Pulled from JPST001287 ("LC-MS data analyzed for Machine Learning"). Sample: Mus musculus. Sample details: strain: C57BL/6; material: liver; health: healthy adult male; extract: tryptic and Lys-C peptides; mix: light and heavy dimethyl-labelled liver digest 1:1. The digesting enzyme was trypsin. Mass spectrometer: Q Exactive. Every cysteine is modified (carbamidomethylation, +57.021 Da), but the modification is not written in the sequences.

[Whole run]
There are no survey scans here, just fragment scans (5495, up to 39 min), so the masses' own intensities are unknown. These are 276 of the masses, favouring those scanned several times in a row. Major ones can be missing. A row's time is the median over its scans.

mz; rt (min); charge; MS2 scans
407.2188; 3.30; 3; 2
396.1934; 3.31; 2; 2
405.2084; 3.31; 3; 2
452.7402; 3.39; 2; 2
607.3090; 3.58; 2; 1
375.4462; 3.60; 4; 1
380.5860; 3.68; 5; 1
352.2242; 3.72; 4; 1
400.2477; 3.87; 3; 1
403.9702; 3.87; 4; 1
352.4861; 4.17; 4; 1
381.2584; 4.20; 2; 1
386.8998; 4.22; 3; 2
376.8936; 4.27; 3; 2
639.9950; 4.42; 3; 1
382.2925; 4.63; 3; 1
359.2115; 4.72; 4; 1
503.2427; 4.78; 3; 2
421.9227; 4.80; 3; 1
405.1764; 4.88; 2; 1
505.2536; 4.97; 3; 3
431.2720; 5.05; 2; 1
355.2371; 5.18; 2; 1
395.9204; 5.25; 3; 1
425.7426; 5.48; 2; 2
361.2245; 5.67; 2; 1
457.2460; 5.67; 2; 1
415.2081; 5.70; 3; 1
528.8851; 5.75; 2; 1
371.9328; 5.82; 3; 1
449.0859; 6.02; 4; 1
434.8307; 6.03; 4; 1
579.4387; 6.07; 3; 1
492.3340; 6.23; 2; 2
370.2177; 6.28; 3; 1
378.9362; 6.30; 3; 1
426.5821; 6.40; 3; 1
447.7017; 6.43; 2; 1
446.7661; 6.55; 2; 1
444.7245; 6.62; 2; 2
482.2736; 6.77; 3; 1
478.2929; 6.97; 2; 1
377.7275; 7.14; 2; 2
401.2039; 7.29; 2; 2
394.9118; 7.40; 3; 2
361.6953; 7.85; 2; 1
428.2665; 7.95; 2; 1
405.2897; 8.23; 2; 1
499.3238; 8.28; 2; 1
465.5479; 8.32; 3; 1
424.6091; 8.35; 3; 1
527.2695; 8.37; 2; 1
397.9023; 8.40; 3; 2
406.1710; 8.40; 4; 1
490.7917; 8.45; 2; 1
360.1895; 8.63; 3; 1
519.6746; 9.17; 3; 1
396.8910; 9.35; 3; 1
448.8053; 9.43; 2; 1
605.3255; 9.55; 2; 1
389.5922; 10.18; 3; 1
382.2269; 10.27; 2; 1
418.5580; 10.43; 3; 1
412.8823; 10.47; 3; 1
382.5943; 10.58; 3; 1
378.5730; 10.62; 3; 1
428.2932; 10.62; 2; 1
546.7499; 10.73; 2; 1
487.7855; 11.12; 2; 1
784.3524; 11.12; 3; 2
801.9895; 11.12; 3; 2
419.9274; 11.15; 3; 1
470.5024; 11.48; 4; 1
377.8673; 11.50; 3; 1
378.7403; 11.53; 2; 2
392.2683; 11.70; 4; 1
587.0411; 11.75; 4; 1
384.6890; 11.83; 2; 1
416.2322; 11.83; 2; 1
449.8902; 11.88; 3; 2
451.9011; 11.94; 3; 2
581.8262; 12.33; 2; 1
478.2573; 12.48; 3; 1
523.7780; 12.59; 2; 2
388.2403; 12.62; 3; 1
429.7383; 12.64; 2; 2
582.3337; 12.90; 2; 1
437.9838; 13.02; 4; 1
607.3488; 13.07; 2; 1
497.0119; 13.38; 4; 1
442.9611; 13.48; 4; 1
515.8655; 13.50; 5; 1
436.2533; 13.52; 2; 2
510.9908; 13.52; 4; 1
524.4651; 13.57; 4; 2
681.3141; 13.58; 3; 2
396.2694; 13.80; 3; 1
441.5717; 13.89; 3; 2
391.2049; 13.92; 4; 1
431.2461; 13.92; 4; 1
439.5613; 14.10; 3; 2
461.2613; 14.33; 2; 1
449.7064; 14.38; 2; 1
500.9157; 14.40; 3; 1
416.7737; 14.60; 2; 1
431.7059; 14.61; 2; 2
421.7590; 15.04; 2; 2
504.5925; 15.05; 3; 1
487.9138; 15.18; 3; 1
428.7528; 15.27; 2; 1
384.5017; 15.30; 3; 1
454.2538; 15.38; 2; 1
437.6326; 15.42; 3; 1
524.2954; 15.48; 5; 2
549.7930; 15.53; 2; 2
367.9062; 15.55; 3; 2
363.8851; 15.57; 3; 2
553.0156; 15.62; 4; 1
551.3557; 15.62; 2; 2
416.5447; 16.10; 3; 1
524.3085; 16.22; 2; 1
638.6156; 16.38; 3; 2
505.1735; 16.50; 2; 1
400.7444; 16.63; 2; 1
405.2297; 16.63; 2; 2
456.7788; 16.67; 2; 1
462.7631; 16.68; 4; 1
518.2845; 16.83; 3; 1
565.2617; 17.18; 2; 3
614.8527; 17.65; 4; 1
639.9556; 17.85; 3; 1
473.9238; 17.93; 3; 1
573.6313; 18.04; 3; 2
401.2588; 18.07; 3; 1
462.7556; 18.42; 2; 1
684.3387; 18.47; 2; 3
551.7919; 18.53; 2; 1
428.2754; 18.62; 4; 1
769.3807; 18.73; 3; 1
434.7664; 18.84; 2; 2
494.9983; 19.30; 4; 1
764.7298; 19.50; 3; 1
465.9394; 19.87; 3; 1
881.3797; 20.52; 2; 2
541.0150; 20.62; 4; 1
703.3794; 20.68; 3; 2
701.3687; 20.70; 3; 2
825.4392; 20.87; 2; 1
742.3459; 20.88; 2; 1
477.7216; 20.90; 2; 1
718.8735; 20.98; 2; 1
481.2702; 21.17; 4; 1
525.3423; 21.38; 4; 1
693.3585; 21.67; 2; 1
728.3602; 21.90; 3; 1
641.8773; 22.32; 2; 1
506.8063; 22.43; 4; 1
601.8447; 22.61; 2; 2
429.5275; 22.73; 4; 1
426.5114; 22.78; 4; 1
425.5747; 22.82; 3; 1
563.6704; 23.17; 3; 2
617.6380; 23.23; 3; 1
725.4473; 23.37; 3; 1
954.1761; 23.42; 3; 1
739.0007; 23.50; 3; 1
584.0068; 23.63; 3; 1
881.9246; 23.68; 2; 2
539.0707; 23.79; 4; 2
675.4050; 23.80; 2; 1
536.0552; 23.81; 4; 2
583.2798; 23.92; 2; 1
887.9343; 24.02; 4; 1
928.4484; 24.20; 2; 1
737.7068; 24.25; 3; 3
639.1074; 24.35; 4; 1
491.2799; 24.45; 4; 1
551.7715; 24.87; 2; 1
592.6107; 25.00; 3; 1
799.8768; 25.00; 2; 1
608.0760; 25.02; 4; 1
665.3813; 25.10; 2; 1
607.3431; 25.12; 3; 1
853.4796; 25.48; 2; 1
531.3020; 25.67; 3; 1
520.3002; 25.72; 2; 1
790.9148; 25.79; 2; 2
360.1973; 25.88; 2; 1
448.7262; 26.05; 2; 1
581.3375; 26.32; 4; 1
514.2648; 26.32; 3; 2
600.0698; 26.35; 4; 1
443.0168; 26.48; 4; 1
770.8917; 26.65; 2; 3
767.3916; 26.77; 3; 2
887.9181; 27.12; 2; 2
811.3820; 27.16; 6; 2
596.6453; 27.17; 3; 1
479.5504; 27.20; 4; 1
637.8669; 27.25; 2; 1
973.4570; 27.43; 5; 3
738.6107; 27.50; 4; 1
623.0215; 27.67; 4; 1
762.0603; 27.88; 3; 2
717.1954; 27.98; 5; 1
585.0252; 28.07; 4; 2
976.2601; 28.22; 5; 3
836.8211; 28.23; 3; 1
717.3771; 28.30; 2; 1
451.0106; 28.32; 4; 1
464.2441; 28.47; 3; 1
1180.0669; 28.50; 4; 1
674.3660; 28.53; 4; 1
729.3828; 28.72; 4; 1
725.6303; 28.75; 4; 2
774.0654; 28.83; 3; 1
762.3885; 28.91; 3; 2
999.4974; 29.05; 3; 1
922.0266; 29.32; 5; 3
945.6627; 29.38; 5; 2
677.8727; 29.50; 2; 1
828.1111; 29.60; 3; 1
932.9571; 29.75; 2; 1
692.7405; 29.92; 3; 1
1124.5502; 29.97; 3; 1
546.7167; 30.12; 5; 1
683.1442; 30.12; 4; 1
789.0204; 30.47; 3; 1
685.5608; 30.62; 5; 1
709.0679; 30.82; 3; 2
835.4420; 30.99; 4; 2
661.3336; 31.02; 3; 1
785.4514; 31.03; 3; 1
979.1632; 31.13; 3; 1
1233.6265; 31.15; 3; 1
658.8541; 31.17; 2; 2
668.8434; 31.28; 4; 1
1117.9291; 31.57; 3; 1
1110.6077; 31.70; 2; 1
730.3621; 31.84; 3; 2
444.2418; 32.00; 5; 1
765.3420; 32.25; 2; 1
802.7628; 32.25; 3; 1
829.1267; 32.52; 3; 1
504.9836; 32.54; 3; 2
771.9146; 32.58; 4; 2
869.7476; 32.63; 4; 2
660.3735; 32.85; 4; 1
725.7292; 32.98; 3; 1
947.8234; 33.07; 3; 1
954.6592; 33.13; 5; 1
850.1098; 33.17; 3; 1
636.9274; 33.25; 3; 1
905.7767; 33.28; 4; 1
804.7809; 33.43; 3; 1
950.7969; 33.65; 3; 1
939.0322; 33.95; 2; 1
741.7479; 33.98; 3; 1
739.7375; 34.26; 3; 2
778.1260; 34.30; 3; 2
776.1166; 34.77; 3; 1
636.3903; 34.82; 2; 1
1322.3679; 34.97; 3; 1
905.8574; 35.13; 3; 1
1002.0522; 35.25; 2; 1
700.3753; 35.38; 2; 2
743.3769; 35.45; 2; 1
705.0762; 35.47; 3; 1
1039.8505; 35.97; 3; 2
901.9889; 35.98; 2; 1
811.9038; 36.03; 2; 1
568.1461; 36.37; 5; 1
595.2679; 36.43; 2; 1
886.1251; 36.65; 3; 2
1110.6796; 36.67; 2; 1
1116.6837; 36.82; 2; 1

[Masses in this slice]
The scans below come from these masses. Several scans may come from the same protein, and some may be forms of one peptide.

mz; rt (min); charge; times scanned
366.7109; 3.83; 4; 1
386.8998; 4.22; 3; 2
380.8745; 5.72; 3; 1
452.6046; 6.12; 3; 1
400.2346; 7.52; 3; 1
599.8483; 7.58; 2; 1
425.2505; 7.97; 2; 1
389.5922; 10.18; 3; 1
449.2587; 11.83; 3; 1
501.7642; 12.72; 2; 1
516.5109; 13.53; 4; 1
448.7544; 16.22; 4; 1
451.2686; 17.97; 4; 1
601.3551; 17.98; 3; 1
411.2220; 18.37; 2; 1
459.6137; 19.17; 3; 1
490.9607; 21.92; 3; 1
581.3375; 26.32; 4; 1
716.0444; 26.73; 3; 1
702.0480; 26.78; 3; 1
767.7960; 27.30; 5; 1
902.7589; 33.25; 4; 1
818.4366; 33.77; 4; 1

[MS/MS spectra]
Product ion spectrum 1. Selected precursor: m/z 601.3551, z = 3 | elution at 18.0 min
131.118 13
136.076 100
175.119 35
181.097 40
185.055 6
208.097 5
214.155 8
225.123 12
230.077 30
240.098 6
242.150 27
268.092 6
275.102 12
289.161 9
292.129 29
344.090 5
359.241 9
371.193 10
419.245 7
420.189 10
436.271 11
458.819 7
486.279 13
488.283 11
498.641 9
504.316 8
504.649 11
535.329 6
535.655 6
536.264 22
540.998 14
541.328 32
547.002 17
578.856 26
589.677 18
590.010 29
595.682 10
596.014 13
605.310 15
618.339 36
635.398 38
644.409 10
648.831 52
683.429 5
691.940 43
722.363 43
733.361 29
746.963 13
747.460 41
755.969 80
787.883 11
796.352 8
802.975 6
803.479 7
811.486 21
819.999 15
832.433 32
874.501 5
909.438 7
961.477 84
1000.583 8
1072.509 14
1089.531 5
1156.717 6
What it could be:
1) YQQLIK[+28.0313]ENLK[+28.0313]EIAR, 0.90
Fragment assignments:
ion	m/z
imm(Y)	136.08
y1	175.12
int(QL-CO)	214.16
int(QL)	242.15
b2-NH3	275.10
b2	292.13
y3	359.24
b3	420.19
y7(2+)	436.27
y4	488.28
y12(3+)	504.32
y12(3+) 13C	504.65
y13(3+)	547.00
y9(2+)	578.86
precursor-NH3(3+)	595.68
precursor-NH3(3+) 13C	596.01
y10(2+)	635.40
y5	644.41
y11-NH3(2+)	683.43
y11(2+)	691.94
y12-H2O(2+)	746.96
y12-NH3(2+)	747.46
y12(2+)	755.97
y13-NH3(2+)	811.49
y13(2+)	820.00
y8	1000.58

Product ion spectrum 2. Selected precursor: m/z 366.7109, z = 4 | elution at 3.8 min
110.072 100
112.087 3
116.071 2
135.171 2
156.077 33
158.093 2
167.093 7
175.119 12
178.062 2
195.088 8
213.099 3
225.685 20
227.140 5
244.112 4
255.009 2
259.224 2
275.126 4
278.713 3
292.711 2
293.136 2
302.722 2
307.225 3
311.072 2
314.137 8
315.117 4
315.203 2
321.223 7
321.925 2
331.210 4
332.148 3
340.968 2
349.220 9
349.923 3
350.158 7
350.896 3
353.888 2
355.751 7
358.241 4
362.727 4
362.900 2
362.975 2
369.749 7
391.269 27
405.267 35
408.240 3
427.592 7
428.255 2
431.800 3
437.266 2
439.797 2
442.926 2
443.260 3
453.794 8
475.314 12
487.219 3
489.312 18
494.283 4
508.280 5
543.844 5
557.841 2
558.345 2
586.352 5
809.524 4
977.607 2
What it could be:
1) SK[+28.0313]ALK[+28.0313]GPAPAHGHH, 0.85
Fragment assignments:
ion	m/z
imm(H)	110.07
y1	156.08
int(HG-CO)	167.09
int(HG)	195.09
b2-NH3	227.14
y4(2+)	244.11
y2-H2O	275.13
b5(2+)	292.71
y2	293.14
b3	315.20
b6(2+)	321.22
y3-H2O	332.15
y3	350.16
b7(2+)	369.75
b8(2+)	405.27
b9(2+)	453.79
y4	487.22
b10(2+)	489.31
b11(2+)	557.84
b11(2+) 13C	558.35
b12(2+)	586.35
b8	809.52

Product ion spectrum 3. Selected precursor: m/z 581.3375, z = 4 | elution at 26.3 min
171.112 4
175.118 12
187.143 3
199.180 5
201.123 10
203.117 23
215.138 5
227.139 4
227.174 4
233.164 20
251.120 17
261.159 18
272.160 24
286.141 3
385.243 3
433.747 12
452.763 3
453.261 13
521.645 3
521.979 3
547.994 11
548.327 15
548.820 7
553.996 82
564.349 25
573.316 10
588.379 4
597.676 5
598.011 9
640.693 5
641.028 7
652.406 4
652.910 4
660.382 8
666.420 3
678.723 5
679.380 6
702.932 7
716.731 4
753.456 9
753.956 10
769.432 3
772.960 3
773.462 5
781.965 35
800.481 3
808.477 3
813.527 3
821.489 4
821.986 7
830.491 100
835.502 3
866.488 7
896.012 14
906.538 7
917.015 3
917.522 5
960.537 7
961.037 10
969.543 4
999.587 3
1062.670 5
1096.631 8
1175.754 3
What it could be:
1) TGIIFMPGTTQLK[+28.0313]AK[+28.0313]DILYR, 0.90
Fragment assignments:
ion	m/z
int(GI)	171.11
y1	175.12
int(II-CO)	199.18
int(II)	227.17
int(IF-CO)	233.16
int(IF)	261.16
b3	272.16
b4	385.24
y13(3+)	521.65
y13(3+) 13C	521.98
y14(3+)	554.00
y4	564.35
y9(2+)	588.38
y15(3+)	597.68
y15(3+) 13C	598.01
y10(2+)	652.41
y10(2+) 13C	652.91
y5	679.38
y11(2+)	702.93
y12(2+)	753.46
y12(2+) 13C	753.96
y13-H2O(2+)	772.96
y13-H2O(2+) 13C	773.46
y13(2+)	781.97
y14-H2O(2+)	821.49
y14-NH3(2+)	821.99
y14(2+)	830.49
y6	835.50
y15(2+)	896.01
y7	906.54
y16-H2O(2+)	960.54
y16-NH3(2+)	961.04
y16(2+)	969.54
y8	1062.67
y9	1175.75

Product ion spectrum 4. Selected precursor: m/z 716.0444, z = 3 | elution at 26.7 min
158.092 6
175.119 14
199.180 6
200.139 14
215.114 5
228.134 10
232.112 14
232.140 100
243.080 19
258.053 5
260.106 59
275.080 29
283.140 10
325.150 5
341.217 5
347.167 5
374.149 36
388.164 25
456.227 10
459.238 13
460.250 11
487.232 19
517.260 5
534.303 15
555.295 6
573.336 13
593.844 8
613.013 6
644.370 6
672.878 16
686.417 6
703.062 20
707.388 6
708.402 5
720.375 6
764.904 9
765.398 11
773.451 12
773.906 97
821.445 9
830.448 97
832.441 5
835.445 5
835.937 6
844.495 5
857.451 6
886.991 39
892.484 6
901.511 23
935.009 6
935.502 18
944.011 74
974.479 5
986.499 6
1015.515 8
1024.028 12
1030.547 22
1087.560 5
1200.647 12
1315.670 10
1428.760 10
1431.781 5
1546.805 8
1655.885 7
What it could be:
1) VCNLIDSGTK[+28.0313]EGASILLDGR, 0.90
Fragment assignments:
ion	m/z
y1-NH3	158.09
y1	175.12
int(NL-CO)	200.14
y2-NH3	215.11
int(NL)	228.13
a2	232.11
y2	232.14
b2	260.11
int(CN)	275.08
int(NLI)	341.22
y3	347.17
b3	374.15
int(CNL)	388.16
a4	459.24
y4	460.25
b4	487.23
y5	573.34
y11(2+)	593.84
y12(2+)	644.37
y13(2+)	672.88
y6	686.42
y14-H2O(2+)	707.39
y15-H2O(2+)	764.90
y15-NH3(2+)	765.40
y7	773.45
y15(2+)	773.91
y16-H2O(2+)	821.45
y16(2+)	830.45
y8	844.50
y17(2+)	886.99
y9	901.51
y18-H2O(2+)	935.01
y18-NH3(2+)	935.50
y18(2+)	944.01
b19(2+)	986.50
y19-NH3(2+)	1015.52
y19(2+)	1024.03
y10	1030.55
y14	1431.78
y15	1546.81

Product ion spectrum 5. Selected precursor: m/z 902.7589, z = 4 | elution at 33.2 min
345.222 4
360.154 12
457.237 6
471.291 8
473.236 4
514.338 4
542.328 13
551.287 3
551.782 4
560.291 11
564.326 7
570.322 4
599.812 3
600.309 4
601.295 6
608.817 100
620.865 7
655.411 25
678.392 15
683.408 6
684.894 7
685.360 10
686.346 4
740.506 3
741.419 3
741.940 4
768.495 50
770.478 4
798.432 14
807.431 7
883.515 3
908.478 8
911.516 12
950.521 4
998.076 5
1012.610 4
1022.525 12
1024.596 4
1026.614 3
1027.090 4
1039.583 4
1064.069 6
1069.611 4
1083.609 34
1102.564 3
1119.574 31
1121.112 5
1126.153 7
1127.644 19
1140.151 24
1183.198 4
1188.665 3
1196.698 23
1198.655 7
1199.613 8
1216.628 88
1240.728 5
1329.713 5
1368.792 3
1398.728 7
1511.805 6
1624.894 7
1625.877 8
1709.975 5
What it could be:
1) GSIGK[+28.0313]AILPFDLQIIDEK[+28.0313]GNILPPNTEGYIGIR, 0.85
Fragment assignments:
ion	m/z
y3	345.22
int(PFD)	360.15
int(EK[+28.0313]GN)	457.24
b5	471.29
int(LPFD)	473.24
b6	542.33
y10-H2O(2+)	551.29
y10-NH3(2+)	551.78
y10(2+)	560.29
b11(2+)	564.33
y11-H2O(2+)	599.81
y11-NH3(2+)	600.31
int(PFDLQ)	601.30
y11(2+)	608.82
b12(2+)	620.87
b7	655.41
y6	678.39
b13(2+)	684.89
b8	768.50
y15-H2O(2+)	798.43
y7	807.43
y8	908.48
b18(2+)	998.08
b10	1012.61
y9	1022.53
y19(2+)	1064.07
b20(2+)	1083.61
y10	1119.57
b11	1127.64
b21(2+)	1140.15
b22(2+)	1196.70
y11-NH3	1199.61
y11	1216.63
b12	1240.73
y12	1329.71
b13	1368.79
b16	1709.98

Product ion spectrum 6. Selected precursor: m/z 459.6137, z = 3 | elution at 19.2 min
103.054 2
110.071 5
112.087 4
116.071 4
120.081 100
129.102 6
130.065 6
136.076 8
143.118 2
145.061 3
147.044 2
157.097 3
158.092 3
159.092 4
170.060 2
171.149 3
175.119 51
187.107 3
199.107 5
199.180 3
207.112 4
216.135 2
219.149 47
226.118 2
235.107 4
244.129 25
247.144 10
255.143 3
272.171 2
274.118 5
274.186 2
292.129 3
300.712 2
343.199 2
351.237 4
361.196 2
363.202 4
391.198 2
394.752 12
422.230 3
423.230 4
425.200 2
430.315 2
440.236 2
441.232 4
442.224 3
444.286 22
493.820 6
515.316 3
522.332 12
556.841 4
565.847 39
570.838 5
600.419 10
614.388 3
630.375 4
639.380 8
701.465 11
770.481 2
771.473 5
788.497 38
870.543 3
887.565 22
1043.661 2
What it could be:
1) VFSGVVSTGLK[+28.0313]VR, 0.90
Fragment assignments:
ion	m/z
imm(R-NH3)	112.09
imm(F)	120.08
int(GV-CO)	129.10
int(SG)	145.06
int(GV)	157.10
y1-NH3	158.09
y1	175.12
int(VS)	187.11
int(FS-CO)	207.11
a2	219.15
int(SGV-H2O)	226.12
int(FS)	235.11
int(SGV)	244.13
b2	247.14
int(FSG-H2O)	274.12
y2	274.19
int(FSG)	292.13
y5(2+)	300.71
int(SGVV)	343.20
y6(2+)	351.24
a4	363.20
b4	391.20
y7(2+)	394.75
y3	430.32
y8(2+)	444.29
y9(2+)	493.82
y10(2+)	522.33
y11-H2O(2+)	556.84
y11(2+)	565.85
y5	600.42
y12-H2O(2+)	630.38
y12(2+)	639.38
y6	701.47
y7-H2O	770.48
y7-NH3	771.47
y7	788.50
y8-NH3	870.54
y8	887.57
y10	1043.66

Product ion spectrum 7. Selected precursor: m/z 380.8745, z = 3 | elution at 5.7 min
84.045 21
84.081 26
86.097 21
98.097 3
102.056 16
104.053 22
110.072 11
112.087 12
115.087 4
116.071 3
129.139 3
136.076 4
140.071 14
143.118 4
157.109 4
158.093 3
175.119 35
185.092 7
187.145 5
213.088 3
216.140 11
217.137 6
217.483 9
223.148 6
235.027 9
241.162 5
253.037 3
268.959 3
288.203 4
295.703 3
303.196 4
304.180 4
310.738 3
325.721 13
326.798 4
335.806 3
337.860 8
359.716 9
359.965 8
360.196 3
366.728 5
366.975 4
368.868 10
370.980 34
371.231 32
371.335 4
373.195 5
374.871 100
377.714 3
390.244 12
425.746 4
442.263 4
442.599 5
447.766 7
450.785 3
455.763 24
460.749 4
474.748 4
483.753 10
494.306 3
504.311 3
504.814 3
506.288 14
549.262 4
What it could be:
1) ETMEK[+28.0313]YK[+28.0313]R, 0.90
Fragment assignments:
ion	m/z
imm(E-H2O)	84.05
a1	102.06
imm(M)	104.05
imm(R-NH3)	112.09
imm(Y)	136.08
y1-H2O	157.11
y1-NH3	158.09
y1	175.12
b2-H2O	213.09
y6(3+)	304.18
y4(2+)	325.72
y7(3+)	337.86
precursor-H2O(3+)	374.87
y5(2+)	390.24
y6(2+)	455.76
b7-H2O(2+)	474.75
b7(2+)	483.75
y3	494.31
y7(2+)	506.29

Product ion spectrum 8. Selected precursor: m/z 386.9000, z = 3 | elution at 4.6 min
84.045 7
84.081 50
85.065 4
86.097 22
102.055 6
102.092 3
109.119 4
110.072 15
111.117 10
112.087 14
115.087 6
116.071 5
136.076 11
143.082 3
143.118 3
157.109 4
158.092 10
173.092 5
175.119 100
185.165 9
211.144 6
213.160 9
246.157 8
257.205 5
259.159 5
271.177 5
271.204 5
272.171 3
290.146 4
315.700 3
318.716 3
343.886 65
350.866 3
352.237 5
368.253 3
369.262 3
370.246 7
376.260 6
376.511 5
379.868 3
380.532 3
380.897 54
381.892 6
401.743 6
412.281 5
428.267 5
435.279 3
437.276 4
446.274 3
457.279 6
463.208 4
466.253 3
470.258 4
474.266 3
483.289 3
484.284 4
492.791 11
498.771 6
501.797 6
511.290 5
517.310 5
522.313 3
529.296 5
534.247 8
What it could be:
1) EAK[+28.0313]TALAK[+28.0313]DR, 0.85
Fragment assignments:
ion	m/z
imm(E-H2O)	84.05
imm(L/I)	86.10
a1	102.06
imm(R-NH3)	112.09
y1-H2O	157.11
y1-NH3	158.09
a2	173.09
y1	175.12
y4(2+)	259.16
y2	290.15
y5(2+)	315.70
y9(3+)	343.89
precursor-H2O(3+)	380.90
y7(2+)	401.74
y3-H2O	428.27
b8(2+)	435.28
y3	446.27
b9(2+)	492.79
b5-H2O	511.29
y4	517.31
b5	529.30

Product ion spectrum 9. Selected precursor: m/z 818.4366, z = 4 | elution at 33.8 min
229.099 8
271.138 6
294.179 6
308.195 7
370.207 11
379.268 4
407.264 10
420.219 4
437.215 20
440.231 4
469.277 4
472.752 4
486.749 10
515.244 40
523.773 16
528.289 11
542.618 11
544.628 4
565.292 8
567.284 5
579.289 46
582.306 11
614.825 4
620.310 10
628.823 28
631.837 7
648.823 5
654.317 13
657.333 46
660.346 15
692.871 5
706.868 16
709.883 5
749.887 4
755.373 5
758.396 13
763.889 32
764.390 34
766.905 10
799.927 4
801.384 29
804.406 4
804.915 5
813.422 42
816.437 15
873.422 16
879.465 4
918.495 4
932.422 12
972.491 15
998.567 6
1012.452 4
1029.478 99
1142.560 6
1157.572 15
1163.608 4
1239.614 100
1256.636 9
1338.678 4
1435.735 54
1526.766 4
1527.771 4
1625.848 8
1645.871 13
What it could be:
1) [+28.0313]-KYAHMVDVGQVGVNVPIPVPLPMFSFTGSR, 0.75
2) K[+28.0313]YAHMVDVGQVGVNVPIPVPLPMFSFTGSR, 0.10
The peaks do not settle the modification site.
Fragment assignments, assuming the first:
ion	m/z
int(PM)	229.10
int(GVN)	271.14
int(PVP)	294.18
int(PIP)	308.20
int(VGVN)	370.21
int(VPIP)	407.26
y4	420.22
b7(2+)	437.22
b8(2+)	486.75
y9(2+)	515.24
b4	528.29
b15(3+)	542.62
y5	567.28
b10(2+)	579.29
y11(2+)	620.31
b11(2+)	628.82
b12-NH3(2+)	648.82
y6	654.32
b12(2+)	657.33
b13(2+)	706.87
b14-NH3(2+)	755.37
b6	758.40
b14(2+)	763.89
b14(2+) 13C	764.39
y7	801.38
b15-NH3(2+)	804.92
b15(2+)	813.42
b7	873.42
b17(2+)	918.50
y8	932.42
b8	972.49
y9-NH3	1012.45
y9	1029.48
y10	1142.56
b10	1157.57
y11	1239.61
b11	1256.64
y12	1338.68
y13	1435.74
b14	1526.77
b14 13C	1527.77
b15	1625.85
y15	1645.87

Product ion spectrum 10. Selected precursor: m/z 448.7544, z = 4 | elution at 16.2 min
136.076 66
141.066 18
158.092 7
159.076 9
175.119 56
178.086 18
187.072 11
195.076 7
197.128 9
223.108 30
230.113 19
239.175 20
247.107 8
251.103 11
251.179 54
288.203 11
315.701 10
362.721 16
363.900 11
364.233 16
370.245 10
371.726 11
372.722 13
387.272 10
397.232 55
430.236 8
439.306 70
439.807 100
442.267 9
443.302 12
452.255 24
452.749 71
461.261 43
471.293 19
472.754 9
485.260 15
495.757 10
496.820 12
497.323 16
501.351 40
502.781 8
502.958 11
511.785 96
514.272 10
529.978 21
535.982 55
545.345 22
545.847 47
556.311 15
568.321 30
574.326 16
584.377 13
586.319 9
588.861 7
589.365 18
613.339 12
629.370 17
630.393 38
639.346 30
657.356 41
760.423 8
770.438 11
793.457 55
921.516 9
What it could be:
1) ADVK[+28.0313]GGTLTQYEGK[+28.0313]LR, 0.85
Fragment assignments:
ion	m/z
imm(Y)	136.08
y1-NH3	158.09
a2	159.08
y1	175.12
b2	187.07
int(TQ)	230.11
y4(2+)	251.18
y2	288.20
y5(2+)	315.70
int(VK[+28.0313]GG)	370.25
y6(2+)	397.23
b4	442.27
y7-H2O(2+)	452.26
y7-NH3(2+)	452.75
y7(2+)	461.26
y4	501.35
y8-H2O(2+)	502.78
y13(3+)	502.96
y8(2+)	511.79
y14(3+)	535.98
b6	556.31
y15(3+)	574.33
y5	630.39
b7-H2O	639.35
b7	657.36
b8	770.44
y6	793.46
y7	921.52

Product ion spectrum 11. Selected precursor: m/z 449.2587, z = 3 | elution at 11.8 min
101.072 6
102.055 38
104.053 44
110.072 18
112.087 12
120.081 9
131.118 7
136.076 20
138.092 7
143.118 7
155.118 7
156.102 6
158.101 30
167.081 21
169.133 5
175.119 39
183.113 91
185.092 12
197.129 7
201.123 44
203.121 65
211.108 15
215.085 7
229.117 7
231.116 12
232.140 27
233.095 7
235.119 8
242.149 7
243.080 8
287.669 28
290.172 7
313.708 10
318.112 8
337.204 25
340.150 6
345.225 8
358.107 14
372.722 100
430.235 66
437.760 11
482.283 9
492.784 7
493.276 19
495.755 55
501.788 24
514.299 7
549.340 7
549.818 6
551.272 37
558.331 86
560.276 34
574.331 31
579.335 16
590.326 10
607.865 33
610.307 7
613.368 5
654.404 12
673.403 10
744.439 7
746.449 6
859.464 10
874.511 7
What it could be:
1) MVLQQK[+28.0313]TSNLR, 0.90
Fragment assignments:
ion	m/z
imm(Q)	101.07
imm(M)	104.05
imm(R-NH3)	112.09
y1	175.12
a2	203.12
b2	231.12
y7(2+)	437.76
y8-H2O(2+)	492.78
y8-NH3(2+)	493.28
y8(2+)	501.79
int(QQK[+28.0313]T)	514.30
y9-NH3(2+)	549.82
y9(2+)	558.33
y5	590.33
y10(2+)	607.87
y6	746.45
y7	874.51

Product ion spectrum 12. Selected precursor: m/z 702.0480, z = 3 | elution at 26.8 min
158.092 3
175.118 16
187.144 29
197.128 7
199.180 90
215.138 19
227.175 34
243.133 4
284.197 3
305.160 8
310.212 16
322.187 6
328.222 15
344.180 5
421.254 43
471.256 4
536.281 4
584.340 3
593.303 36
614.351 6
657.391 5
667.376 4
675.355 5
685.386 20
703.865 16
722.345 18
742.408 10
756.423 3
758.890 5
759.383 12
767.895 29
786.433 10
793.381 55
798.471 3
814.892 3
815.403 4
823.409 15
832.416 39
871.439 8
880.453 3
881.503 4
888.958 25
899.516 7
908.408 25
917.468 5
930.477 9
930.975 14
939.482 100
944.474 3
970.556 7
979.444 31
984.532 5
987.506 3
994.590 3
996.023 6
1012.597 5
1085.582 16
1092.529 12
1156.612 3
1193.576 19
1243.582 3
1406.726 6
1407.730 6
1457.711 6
What it could be:
1) LITLEQGK[+28.0313]TLADAEGDVFR, 0.90
Fragment assignments:
ion	m/z
y1-NH3	158.09
y1	175.12
int(IT-CO)	187.14
int(IT-H2O)	197.13
a2	199.18
int(IT)	215.14
b2	227.18
int(LE)	243.13
y2-NH3	305.16
b3-H2O	310.21
y2	322.19
b3	328.22
int(TLE)	344.18
y3	421.25
int(EQGK[+28.0313])	471.26
y4	536.28
y5	593.30
y12(2+)	675.36
y13(2+)	703.87
y6	722.35
b14(2+)	756.42
y14-H2O(2+)	758.89
y14-NH3(2+)	759.38
y14(2+)	767.90
y7	793.38
y15-H2O(2+)	823.41
y15(2+)	832.42
y16-NH3(2+)	880.45
y16(2+)	888.96
y8	908.41
y17-H2O(2+)	930.48
y17-NH3(2+)	930.98
y17(2+)	939.48
y9	979.44
y18-NH3(2+)	987.51
b9-H2O	994.59
y18(2+)	996.02
b9	1012.60
y10	1092.53
y11	1193.58
y13	1406.73
y13 13C	1407.73

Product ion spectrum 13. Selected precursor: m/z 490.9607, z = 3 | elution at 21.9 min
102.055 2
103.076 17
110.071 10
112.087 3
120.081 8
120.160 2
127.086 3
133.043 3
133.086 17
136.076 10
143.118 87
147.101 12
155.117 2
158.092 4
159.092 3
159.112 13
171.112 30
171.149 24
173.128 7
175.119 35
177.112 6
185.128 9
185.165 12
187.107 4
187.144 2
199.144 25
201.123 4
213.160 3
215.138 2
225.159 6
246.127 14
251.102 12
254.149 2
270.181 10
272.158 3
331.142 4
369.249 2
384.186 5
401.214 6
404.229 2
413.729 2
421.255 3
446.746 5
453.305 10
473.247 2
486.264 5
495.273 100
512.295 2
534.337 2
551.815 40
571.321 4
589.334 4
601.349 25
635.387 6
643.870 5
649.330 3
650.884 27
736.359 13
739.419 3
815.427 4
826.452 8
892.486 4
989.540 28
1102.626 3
What it could be:
1) GIVVIPK[+28.0313]SFTPER, 0.90
Fragment assignments:
ion	m/z
imm(E)	102.06
imm(R-NH3)	112.09
imm(F)	120.08
a2	143.12
y1-NH3	158.09
b2	171.11
int(VV-CO)	171.15
y1	175.12
int(IV-CO)	185.17
int(VV)	199.14
int(IV)	213.16
b3	270.18
b4	369.25
y3-NH3	384.19
y3	401.21
y7(2+)	446.75
y8-H2O(2+)	486.26
y8(2+)	495.27
y9(2+)	551.82
int(PK[+28.0313]SFT)	589.33
y10(2+)	601.35
y5	649.33
y11(2+)	650.88
y6	736.36
y7	892.49
y8	989.54
y9	1102.63

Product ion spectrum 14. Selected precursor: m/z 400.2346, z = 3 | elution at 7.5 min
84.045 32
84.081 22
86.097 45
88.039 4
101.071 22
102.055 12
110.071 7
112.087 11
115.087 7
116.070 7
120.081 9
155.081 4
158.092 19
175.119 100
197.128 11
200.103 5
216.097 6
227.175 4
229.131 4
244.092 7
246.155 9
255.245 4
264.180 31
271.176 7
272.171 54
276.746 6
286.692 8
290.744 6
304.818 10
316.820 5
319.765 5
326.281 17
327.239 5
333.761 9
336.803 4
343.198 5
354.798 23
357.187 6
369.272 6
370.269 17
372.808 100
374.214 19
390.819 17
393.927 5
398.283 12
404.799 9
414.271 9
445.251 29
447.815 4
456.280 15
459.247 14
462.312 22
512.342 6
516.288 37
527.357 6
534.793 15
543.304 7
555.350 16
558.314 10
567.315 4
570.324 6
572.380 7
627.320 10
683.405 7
What it could be:
1) LGK[+28.0313]EVQAAQAR, 0.85
Fragment assignments:
ion	m/z
imm(E-H2O)	84.05
imm(L/I)	86.10
imm(Q)	101.07
imm(E)	102.06
imm(R-NH3)	112.09
y1-NH3	158.09
y1	175.12
y2-NH3	229.13
y2	246.16
b3	327.24
int(GK[+28.0313]E)	343.20
y3-NH3	357.19
y3	374.21
y4	445.25
b4	456.28
y5	516.29
a5	527.36
y10-NH3(2+)	534.79
y10(2+)	543.30
b5	555.35
y6-NH3	627.32
b6	683.41

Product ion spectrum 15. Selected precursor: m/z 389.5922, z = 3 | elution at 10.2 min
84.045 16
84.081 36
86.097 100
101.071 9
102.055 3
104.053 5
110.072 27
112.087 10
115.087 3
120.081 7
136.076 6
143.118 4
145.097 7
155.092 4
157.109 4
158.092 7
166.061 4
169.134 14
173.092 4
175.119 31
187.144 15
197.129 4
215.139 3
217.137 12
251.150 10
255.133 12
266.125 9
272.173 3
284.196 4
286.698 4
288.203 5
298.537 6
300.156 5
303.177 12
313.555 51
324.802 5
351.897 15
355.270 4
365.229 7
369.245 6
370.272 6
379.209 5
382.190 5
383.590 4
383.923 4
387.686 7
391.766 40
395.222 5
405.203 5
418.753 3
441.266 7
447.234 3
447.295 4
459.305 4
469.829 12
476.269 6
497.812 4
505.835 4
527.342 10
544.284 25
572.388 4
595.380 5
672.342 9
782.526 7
What it could be:
1) IDK[+28.0313]PILK[+28.0313]AGR, 0.90
Fragment assignments:
ion	m/z
imm(L/I)	86.10
imm(R-NH3)	112.09
y1-H2O	157.11
y1-NH3	158.09
y1	175.12
y5(2+)	286.70
y3	303.18
y8(3+)	313.56
y9(3+)	351.90
precursor-H2O(3+)	383.59
precursor-H2O(3+) 13C	383.92
y7(2+)	391.77
y4	459.31
y8(2+)	469.83
y9(2+)	527.34
y5	572.39
b5	595.38
y7	782.53

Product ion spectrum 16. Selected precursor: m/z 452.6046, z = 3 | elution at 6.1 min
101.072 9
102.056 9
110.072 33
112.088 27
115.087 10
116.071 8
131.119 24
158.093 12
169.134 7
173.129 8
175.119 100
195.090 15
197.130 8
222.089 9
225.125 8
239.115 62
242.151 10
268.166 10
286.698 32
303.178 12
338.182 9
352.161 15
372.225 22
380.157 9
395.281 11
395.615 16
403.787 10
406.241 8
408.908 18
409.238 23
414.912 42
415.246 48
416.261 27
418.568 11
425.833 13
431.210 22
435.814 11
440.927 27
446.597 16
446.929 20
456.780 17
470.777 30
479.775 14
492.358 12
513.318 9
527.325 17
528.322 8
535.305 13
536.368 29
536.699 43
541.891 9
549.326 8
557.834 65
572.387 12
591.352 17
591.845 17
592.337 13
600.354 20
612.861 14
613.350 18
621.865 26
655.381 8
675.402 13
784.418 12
What it could be:
1) LQK[+28.0313]EQEK[+28.0313]LQR, 0.90
Fragment assignments:
ion	m/z
imm(Q)	101.07
imm(E)	102.06
imm(R-NH3)	112.09
y1-NH3	158.09
y1	175.12
b2-NH3	225.13
b2	242.15
y4(2+)	286.70
y2	303.18
y8(3+)	372.23
y6-H2O(2+)	406.24
y9(3+)	414.91
y6(2+)	415.25
y3	416.26
precursor-H2O(3+)	446.60
precursor-NH3(3+)	446.93
b7(2+)	470.78
y7(2+)	479.78
b4	527.33
y8-NH3(2+)	549.33
y8(2+)	557.83
y4	572.39
b9(2+)	591.35
y9-H2O(2+)	612.86
y9-NH3(2+)	613.35
y9(2+)	621.87
b5	655.38
b6	784.42

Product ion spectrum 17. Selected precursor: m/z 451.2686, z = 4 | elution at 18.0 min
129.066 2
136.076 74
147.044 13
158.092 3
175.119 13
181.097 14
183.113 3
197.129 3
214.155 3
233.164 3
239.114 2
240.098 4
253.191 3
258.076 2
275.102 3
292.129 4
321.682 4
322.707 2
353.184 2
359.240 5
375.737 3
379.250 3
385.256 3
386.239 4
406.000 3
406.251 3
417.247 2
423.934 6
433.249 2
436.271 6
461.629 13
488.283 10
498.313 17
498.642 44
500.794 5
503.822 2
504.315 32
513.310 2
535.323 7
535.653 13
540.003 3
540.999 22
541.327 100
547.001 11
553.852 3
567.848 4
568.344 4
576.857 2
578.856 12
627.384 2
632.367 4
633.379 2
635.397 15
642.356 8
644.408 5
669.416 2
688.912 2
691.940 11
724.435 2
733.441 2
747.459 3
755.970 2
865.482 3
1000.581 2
The same neutral mass as scan 1, at another charge and at about the same time. The peaks in common include scan 1's y7(2+), y8, y9(2+), y10(2+), y11(2+), y12(2+), y12(3+) and y13(3+).
What it could be:
1) YQQLIK[+28.0313]ENLK[+28.0313]EIAR, 0.90
Fragment assignments:
ion	m/z
imm(Y)	136.08
y1-NH3	158.09
y1	175.12
b2-NH3	275.10
b2	292.13
y5(2+)	322.71
y3	359.24
y6(2+)	379.25
y9(3+)	386.24
y10(3+)	423.93
y7(2+)	436.27
y11(3+)	461.63
y4	488.28
y8(2+)	500.79
y12(3+)	504.32
y13(3+)	547.00
y9(2+)	578.86
y5-NH3	627.38
y10(2+)	635.40
y5	644.41
y11(2+)	691.94
y12-NH3(2+)	747.46
y12(2+)	755.97
y8	1000.58

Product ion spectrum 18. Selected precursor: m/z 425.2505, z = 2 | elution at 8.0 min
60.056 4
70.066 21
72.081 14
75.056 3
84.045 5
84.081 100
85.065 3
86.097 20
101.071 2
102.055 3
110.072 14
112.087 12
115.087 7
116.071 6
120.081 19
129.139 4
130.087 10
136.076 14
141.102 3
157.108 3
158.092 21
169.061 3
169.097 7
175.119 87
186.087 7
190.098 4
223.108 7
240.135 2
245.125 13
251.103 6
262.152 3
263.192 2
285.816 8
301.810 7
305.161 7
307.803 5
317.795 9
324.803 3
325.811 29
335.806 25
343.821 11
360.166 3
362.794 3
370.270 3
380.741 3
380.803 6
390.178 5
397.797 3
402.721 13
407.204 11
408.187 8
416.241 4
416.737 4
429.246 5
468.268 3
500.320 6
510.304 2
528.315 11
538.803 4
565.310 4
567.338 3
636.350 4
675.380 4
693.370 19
What it could be:
1) [+28.0313]-KGAGSVFR, 0.85
Fragment assignments:
ion	m/z
imm(V)	72.08
imm(K-NH3)	84.08
imm(R-NH3)	112.09
imm(F)	120.08
a1	129.14
y1-H2O	157.11
y1-NH3	158.09
y1	175.12
int(GAG)	186.09
y2-NH3	305.16
precursor-NH3(2+)	416.74
b5	429.25
a6	500.32
b6-H2O	510.30
b6	528.32
y5	565.31
y6	636.35
b7	675.38
y7	693.37

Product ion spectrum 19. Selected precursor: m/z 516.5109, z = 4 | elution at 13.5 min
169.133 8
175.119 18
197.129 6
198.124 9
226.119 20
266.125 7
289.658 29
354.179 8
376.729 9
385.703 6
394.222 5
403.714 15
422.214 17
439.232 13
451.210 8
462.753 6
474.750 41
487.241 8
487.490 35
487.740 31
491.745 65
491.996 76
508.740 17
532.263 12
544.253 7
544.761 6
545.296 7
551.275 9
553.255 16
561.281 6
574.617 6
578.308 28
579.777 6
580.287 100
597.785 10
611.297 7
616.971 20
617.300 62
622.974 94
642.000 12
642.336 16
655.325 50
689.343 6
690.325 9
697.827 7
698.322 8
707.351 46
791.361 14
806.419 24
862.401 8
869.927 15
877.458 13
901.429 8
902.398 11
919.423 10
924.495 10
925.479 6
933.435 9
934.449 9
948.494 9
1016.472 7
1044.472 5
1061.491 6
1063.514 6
What it could be:
1) VPQSTK[+28.0313]AEMDAAVESCK[+28.0313]R, 0.85
Fragment assignments:
ion	m/z
a2	169.13
y1	175.12
b2	197.13
int(PQ-CO)	198.12
int(PQ)	226.12
y4(2+)	289.66
y5(2+)	354.18
y6(2+)	403.71
y7(2+)	439.23
y8(2+)	474.75
y17(4+)	491.75
y17(4+) 13C	492.00
y9(2+)	532.26
y14(3+)	551.28
y4-NH3	561.28
y4	578.31
y15(3+)	580.29
y10(2+)	597.79
y16(3+)	622.97
y17(3+)	655.33
y5-H2O	689.34
y5-NH3	690.33
y12(2+)	697.83
y5	707.35
y6	806.42
y15(2+)	869.93
y7	877.46
y8	948.49
y9	1063.51

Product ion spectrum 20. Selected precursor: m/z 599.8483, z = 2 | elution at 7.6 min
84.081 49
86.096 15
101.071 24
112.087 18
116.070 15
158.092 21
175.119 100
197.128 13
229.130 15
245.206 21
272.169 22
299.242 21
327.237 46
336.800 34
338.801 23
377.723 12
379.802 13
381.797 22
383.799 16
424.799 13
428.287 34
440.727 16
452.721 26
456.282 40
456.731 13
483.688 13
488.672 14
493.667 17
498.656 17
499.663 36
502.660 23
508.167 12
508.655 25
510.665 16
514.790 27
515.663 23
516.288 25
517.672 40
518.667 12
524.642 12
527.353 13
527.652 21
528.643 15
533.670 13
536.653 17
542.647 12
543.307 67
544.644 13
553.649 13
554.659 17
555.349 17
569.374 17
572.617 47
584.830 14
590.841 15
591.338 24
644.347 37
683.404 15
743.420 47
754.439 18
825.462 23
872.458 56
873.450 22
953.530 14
The same neutral mass as scan 14, at another charge and at about the same time. Recurring here: scan 14's b3, b4, b5, b6, y1, y5 and y10(2+).
What it could be:
1) LGK[+28.0313]EVQAAQAR, 0.90
Fragment assignments:
ion	m/z
imm(L/I)	86.10
imm(Q)	101.07
imm(R-NH3)	112.09
y1-NH3	158.09
y1	175.12
y2-NH3	229.13
a3	299.24
b3	327.24
b7(2+)	377.72
a4	428.29
b4	456.28
y9(2+)	514.79
y5	516.29
a5	527.35
y10(2+)	543.31
b5	555.35
precursor-H2O(2+)	590.84
precursor-NH3(2+)	591.34
y6	644.35
b6	683.40
y7	743.42
b7	754.44
y8	872.46
b9	953.53

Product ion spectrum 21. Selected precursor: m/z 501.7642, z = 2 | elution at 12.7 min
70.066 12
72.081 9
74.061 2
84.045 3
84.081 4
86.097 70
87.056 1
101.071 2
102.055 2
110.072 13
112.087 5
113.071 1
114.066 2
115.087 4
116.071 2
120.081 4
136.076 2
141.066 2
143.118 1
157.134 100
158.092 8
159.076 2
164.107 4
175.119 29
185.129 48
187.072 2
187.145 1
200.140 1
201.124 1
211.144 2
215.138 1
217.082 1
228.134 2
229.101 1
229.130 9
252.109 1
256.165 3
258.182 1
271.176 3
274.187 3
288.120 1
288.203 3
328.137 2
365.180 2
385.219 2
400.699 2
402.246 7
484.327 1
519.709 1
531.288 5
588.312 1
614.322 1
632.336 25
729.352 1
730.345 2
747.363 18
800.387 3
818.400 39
What it could be:
1) ALADTENLR, 0.99
Fragment assignments:
ion	m/z
imm(T)	74.06
imm(E-H2O)	84.05
imm(L/I)	86.10
imm(N)	87.06
imm(E)	102.06
imm(R-NH3)	112.09
a2	157.13
y1-NH3	158.09
int(AD-CO)	159.08
y1	175.12
b2	185.13
int(AD)	187.07
int(NL-CO)	200.14
int(DT)	217.08
int(NL)	228.13
b3	256.17
y2-NH3	271.18
int(ADT)	288.12
y2	288.20
y6-H2O(2+)	365.18
y3-NH3	385.22
y7-H2O(2+)	400.70
y3	402.25
y4	531.29
y5-H2O	614.32
y5	632.34
y6-H2O	729.35
y6	747.36
y7-H2O	800.39
y7	818.40

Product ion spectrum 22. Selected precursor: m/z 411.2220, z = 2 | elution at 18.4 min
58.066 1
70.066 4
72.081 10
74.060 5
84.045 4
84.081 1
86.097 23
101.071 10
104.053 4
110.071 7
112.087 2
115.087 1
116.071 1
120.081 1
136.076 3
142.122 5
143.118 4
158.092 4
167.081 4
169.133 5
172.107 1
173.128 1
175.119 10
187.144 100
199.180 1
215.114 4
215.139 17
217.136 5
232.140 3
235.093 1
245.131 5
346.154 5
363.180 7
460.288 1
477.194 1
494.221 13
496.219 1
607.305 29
What it could be:
1) TILMMGR, 0.99
Fragment assignments:
ion	m/z
a1	74.06
imm(L/I)	86.10
imm(M)	104.05
imm(R-NH3)	112.09
y1-NH3	158.09
y1	175.12
a2	187.14
y2-NH3	215.11
b2	215.14
int(LM-CO)	217.14
y2	232.14
int(LM)	245.13
y3-NH3	346.15
y3	363.18
y4-NH3	477.19
y4	494.22
y5	607.31

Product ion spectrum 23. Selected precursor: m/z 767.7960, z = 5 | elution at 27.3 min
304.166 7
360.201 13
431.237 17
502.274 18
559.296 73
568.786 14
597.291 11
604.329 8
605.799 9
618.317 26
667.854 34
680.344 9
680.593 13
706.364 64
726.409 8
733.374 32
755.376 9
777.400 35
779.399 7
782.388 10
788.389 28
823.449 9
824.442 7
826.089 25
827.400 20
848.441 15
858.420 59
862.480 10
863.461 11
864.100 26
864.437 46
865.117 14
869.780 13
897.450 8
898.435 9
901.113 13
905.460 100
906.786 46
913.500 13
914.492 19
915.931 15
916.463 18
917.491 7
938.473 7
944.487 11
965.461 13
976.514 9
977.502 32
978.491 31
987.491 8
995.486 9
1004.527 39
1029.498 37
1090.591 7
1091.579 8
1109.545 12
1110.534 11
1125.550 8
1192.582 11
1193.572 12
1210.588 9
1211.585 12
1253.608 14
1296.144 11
What it could be:
1) VQANMGAK[+28.0313]NHGVVMPDANK[+28.0313]ENTLNQLVGAAFGAAGQR, 0.30
Fragment assignments:
ion	m/z
y3	360.20
y4	431.24
y5	502.27
y6	559.30
b11(2+)	568.79
b12(2+)	618.32
b13(2+)	667.85
y7	706.36
b14(2+)	733.37
y8	777.40
b22(3+)	788.39
b23(3+)	826.09
y9	848.44
b24(3+)	864.10
b24(3+) 13C	864.44
y10	905.46
b25(3+)	906.79
b26(3+)	944.49
b27(3+)	977.50
y11	1004.53

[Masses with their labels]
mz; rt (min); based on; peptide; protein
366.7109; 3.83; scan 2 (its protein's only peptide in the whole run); SK[+28.0313]ALK[+28.0313]GPAPAHGHH; Atp5mj (rests on one peptide)
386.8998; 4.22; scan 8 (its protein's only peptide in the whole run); EAK[+28.0313]TALAK[+28.0313]DR; Gsta1 (or a close relative) (rests on one peptide)
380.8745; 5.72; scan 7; ETMEK[+28.0313]YK[+28.0313]R; Grpel1
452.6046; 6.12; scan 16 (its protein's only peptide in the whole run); LQK[+28.0313]EQEK[+28.0313]LQR; Eif4b (rests on one peptide)
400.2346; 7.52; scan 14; LGK[+28.0313]EVQAAQAR; Apoe
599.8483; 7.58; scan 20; LGK[+28.0313]EVQAAQAR; Apoe
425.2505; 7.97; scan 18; [+28.0313]-KGAGSVFR; Rpl8
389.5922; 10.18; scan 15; IDK[+28.0313]PILK[+28.0313]AGR; Rpl8
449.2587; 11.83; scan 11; MVLQQK[+28.0313]TSNLR; Acsm1
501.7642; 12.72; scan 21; ALADTENLR; Grpel1
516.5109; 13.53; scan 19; VPQSTK[+28.0313]AEMDAAVESCK[+28.0313]R; Aldh6a1
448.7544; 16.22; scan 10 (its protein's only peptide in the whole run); ADVK[+28.0313]GGTLTQYEGK[+28.0313]LR; Ugp2 (rests on one peptide)
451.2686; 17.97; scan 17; YQQLIK[+28.0313]ENLK[+28.0313]EIAR; Aldh6a1
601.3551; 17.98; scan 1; YQQLIK[+28.0313]ENLK[+28.0313]EIAR; Aldh6a1
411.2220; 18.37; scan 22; TILMMGR; Eef2
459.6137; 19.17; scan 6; VFSGVVSTGLK[+28.0313]VR; Eef2
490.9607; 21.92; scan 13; GIVVIPK[+28.0313]SFTPER; Akr1d1
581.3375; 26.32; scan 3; TGIIFMPGTTQLK[+28.0313]AK[+28.0313]DILYR; Acsm1
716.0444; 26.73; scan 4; VCNLIDSGTK[+28.0313]EGASILLDGR; Aldh6a1
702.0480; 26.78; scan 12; LITLEQGK[+28.0313]TLADAEGDVFR; Aldh6a1
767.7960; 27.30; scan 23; VQANMGAK[+28.0313]NHGVVMPDANK[+28.0313]ENTLNQLVGAAFGAAGQR (only a guess); Aldh6a1, if the peptide is right
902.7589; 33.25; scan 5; GSIGK[+28.0313]AILPFDLQIIDEK[+28.0313]GNILPPNTEGYIGIR; Acsm1
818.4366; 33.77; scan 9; [+28.0313]-KYAHMVDVGQVGVNVPIPVPLPMFSFTGSR (site uncertain); Aldh6a1

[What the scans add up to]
- Scans 1, 4, 9, 12, 17 and 19: 5 peptides of Methylmalonate-semialdehyde/malonate-semialdehyde dehydrogenase [acylating], mitochondrial (Aldh6a1, Q9EQ20). These scans cover residues 71-88, 108-140, 367-386 and 459-488 of its 535 residues. Scan 23 may belong here too.
- Scans 3, 5 and 11: 3 peptides of Acyl-coenzyme A synthetase ACSM1, mitochondrial (Acsm1, Q91VA0). These scans cover residues 130-149, 319-329 and 383-415 of its 573 residues.
- Scans 6 and 22: 2 peptides of Elongation factor 2 (Eef2, P58252). These scans cover residues 416-428 and 450-456 of its 858 residues.
- Scans 7 and 21: 2 peptides of GrpE protein homolog 1, mitochondrial (Grpel1, Q99LP6). These scans cover residues 73-89 of its 217 residues.
- Scans 15 and 18: 2 peptides of Large ribosomal subunit protein uL2 (Rpl8, P62918). These scans cover residues 10-17 and 175-184 of its 257 residues.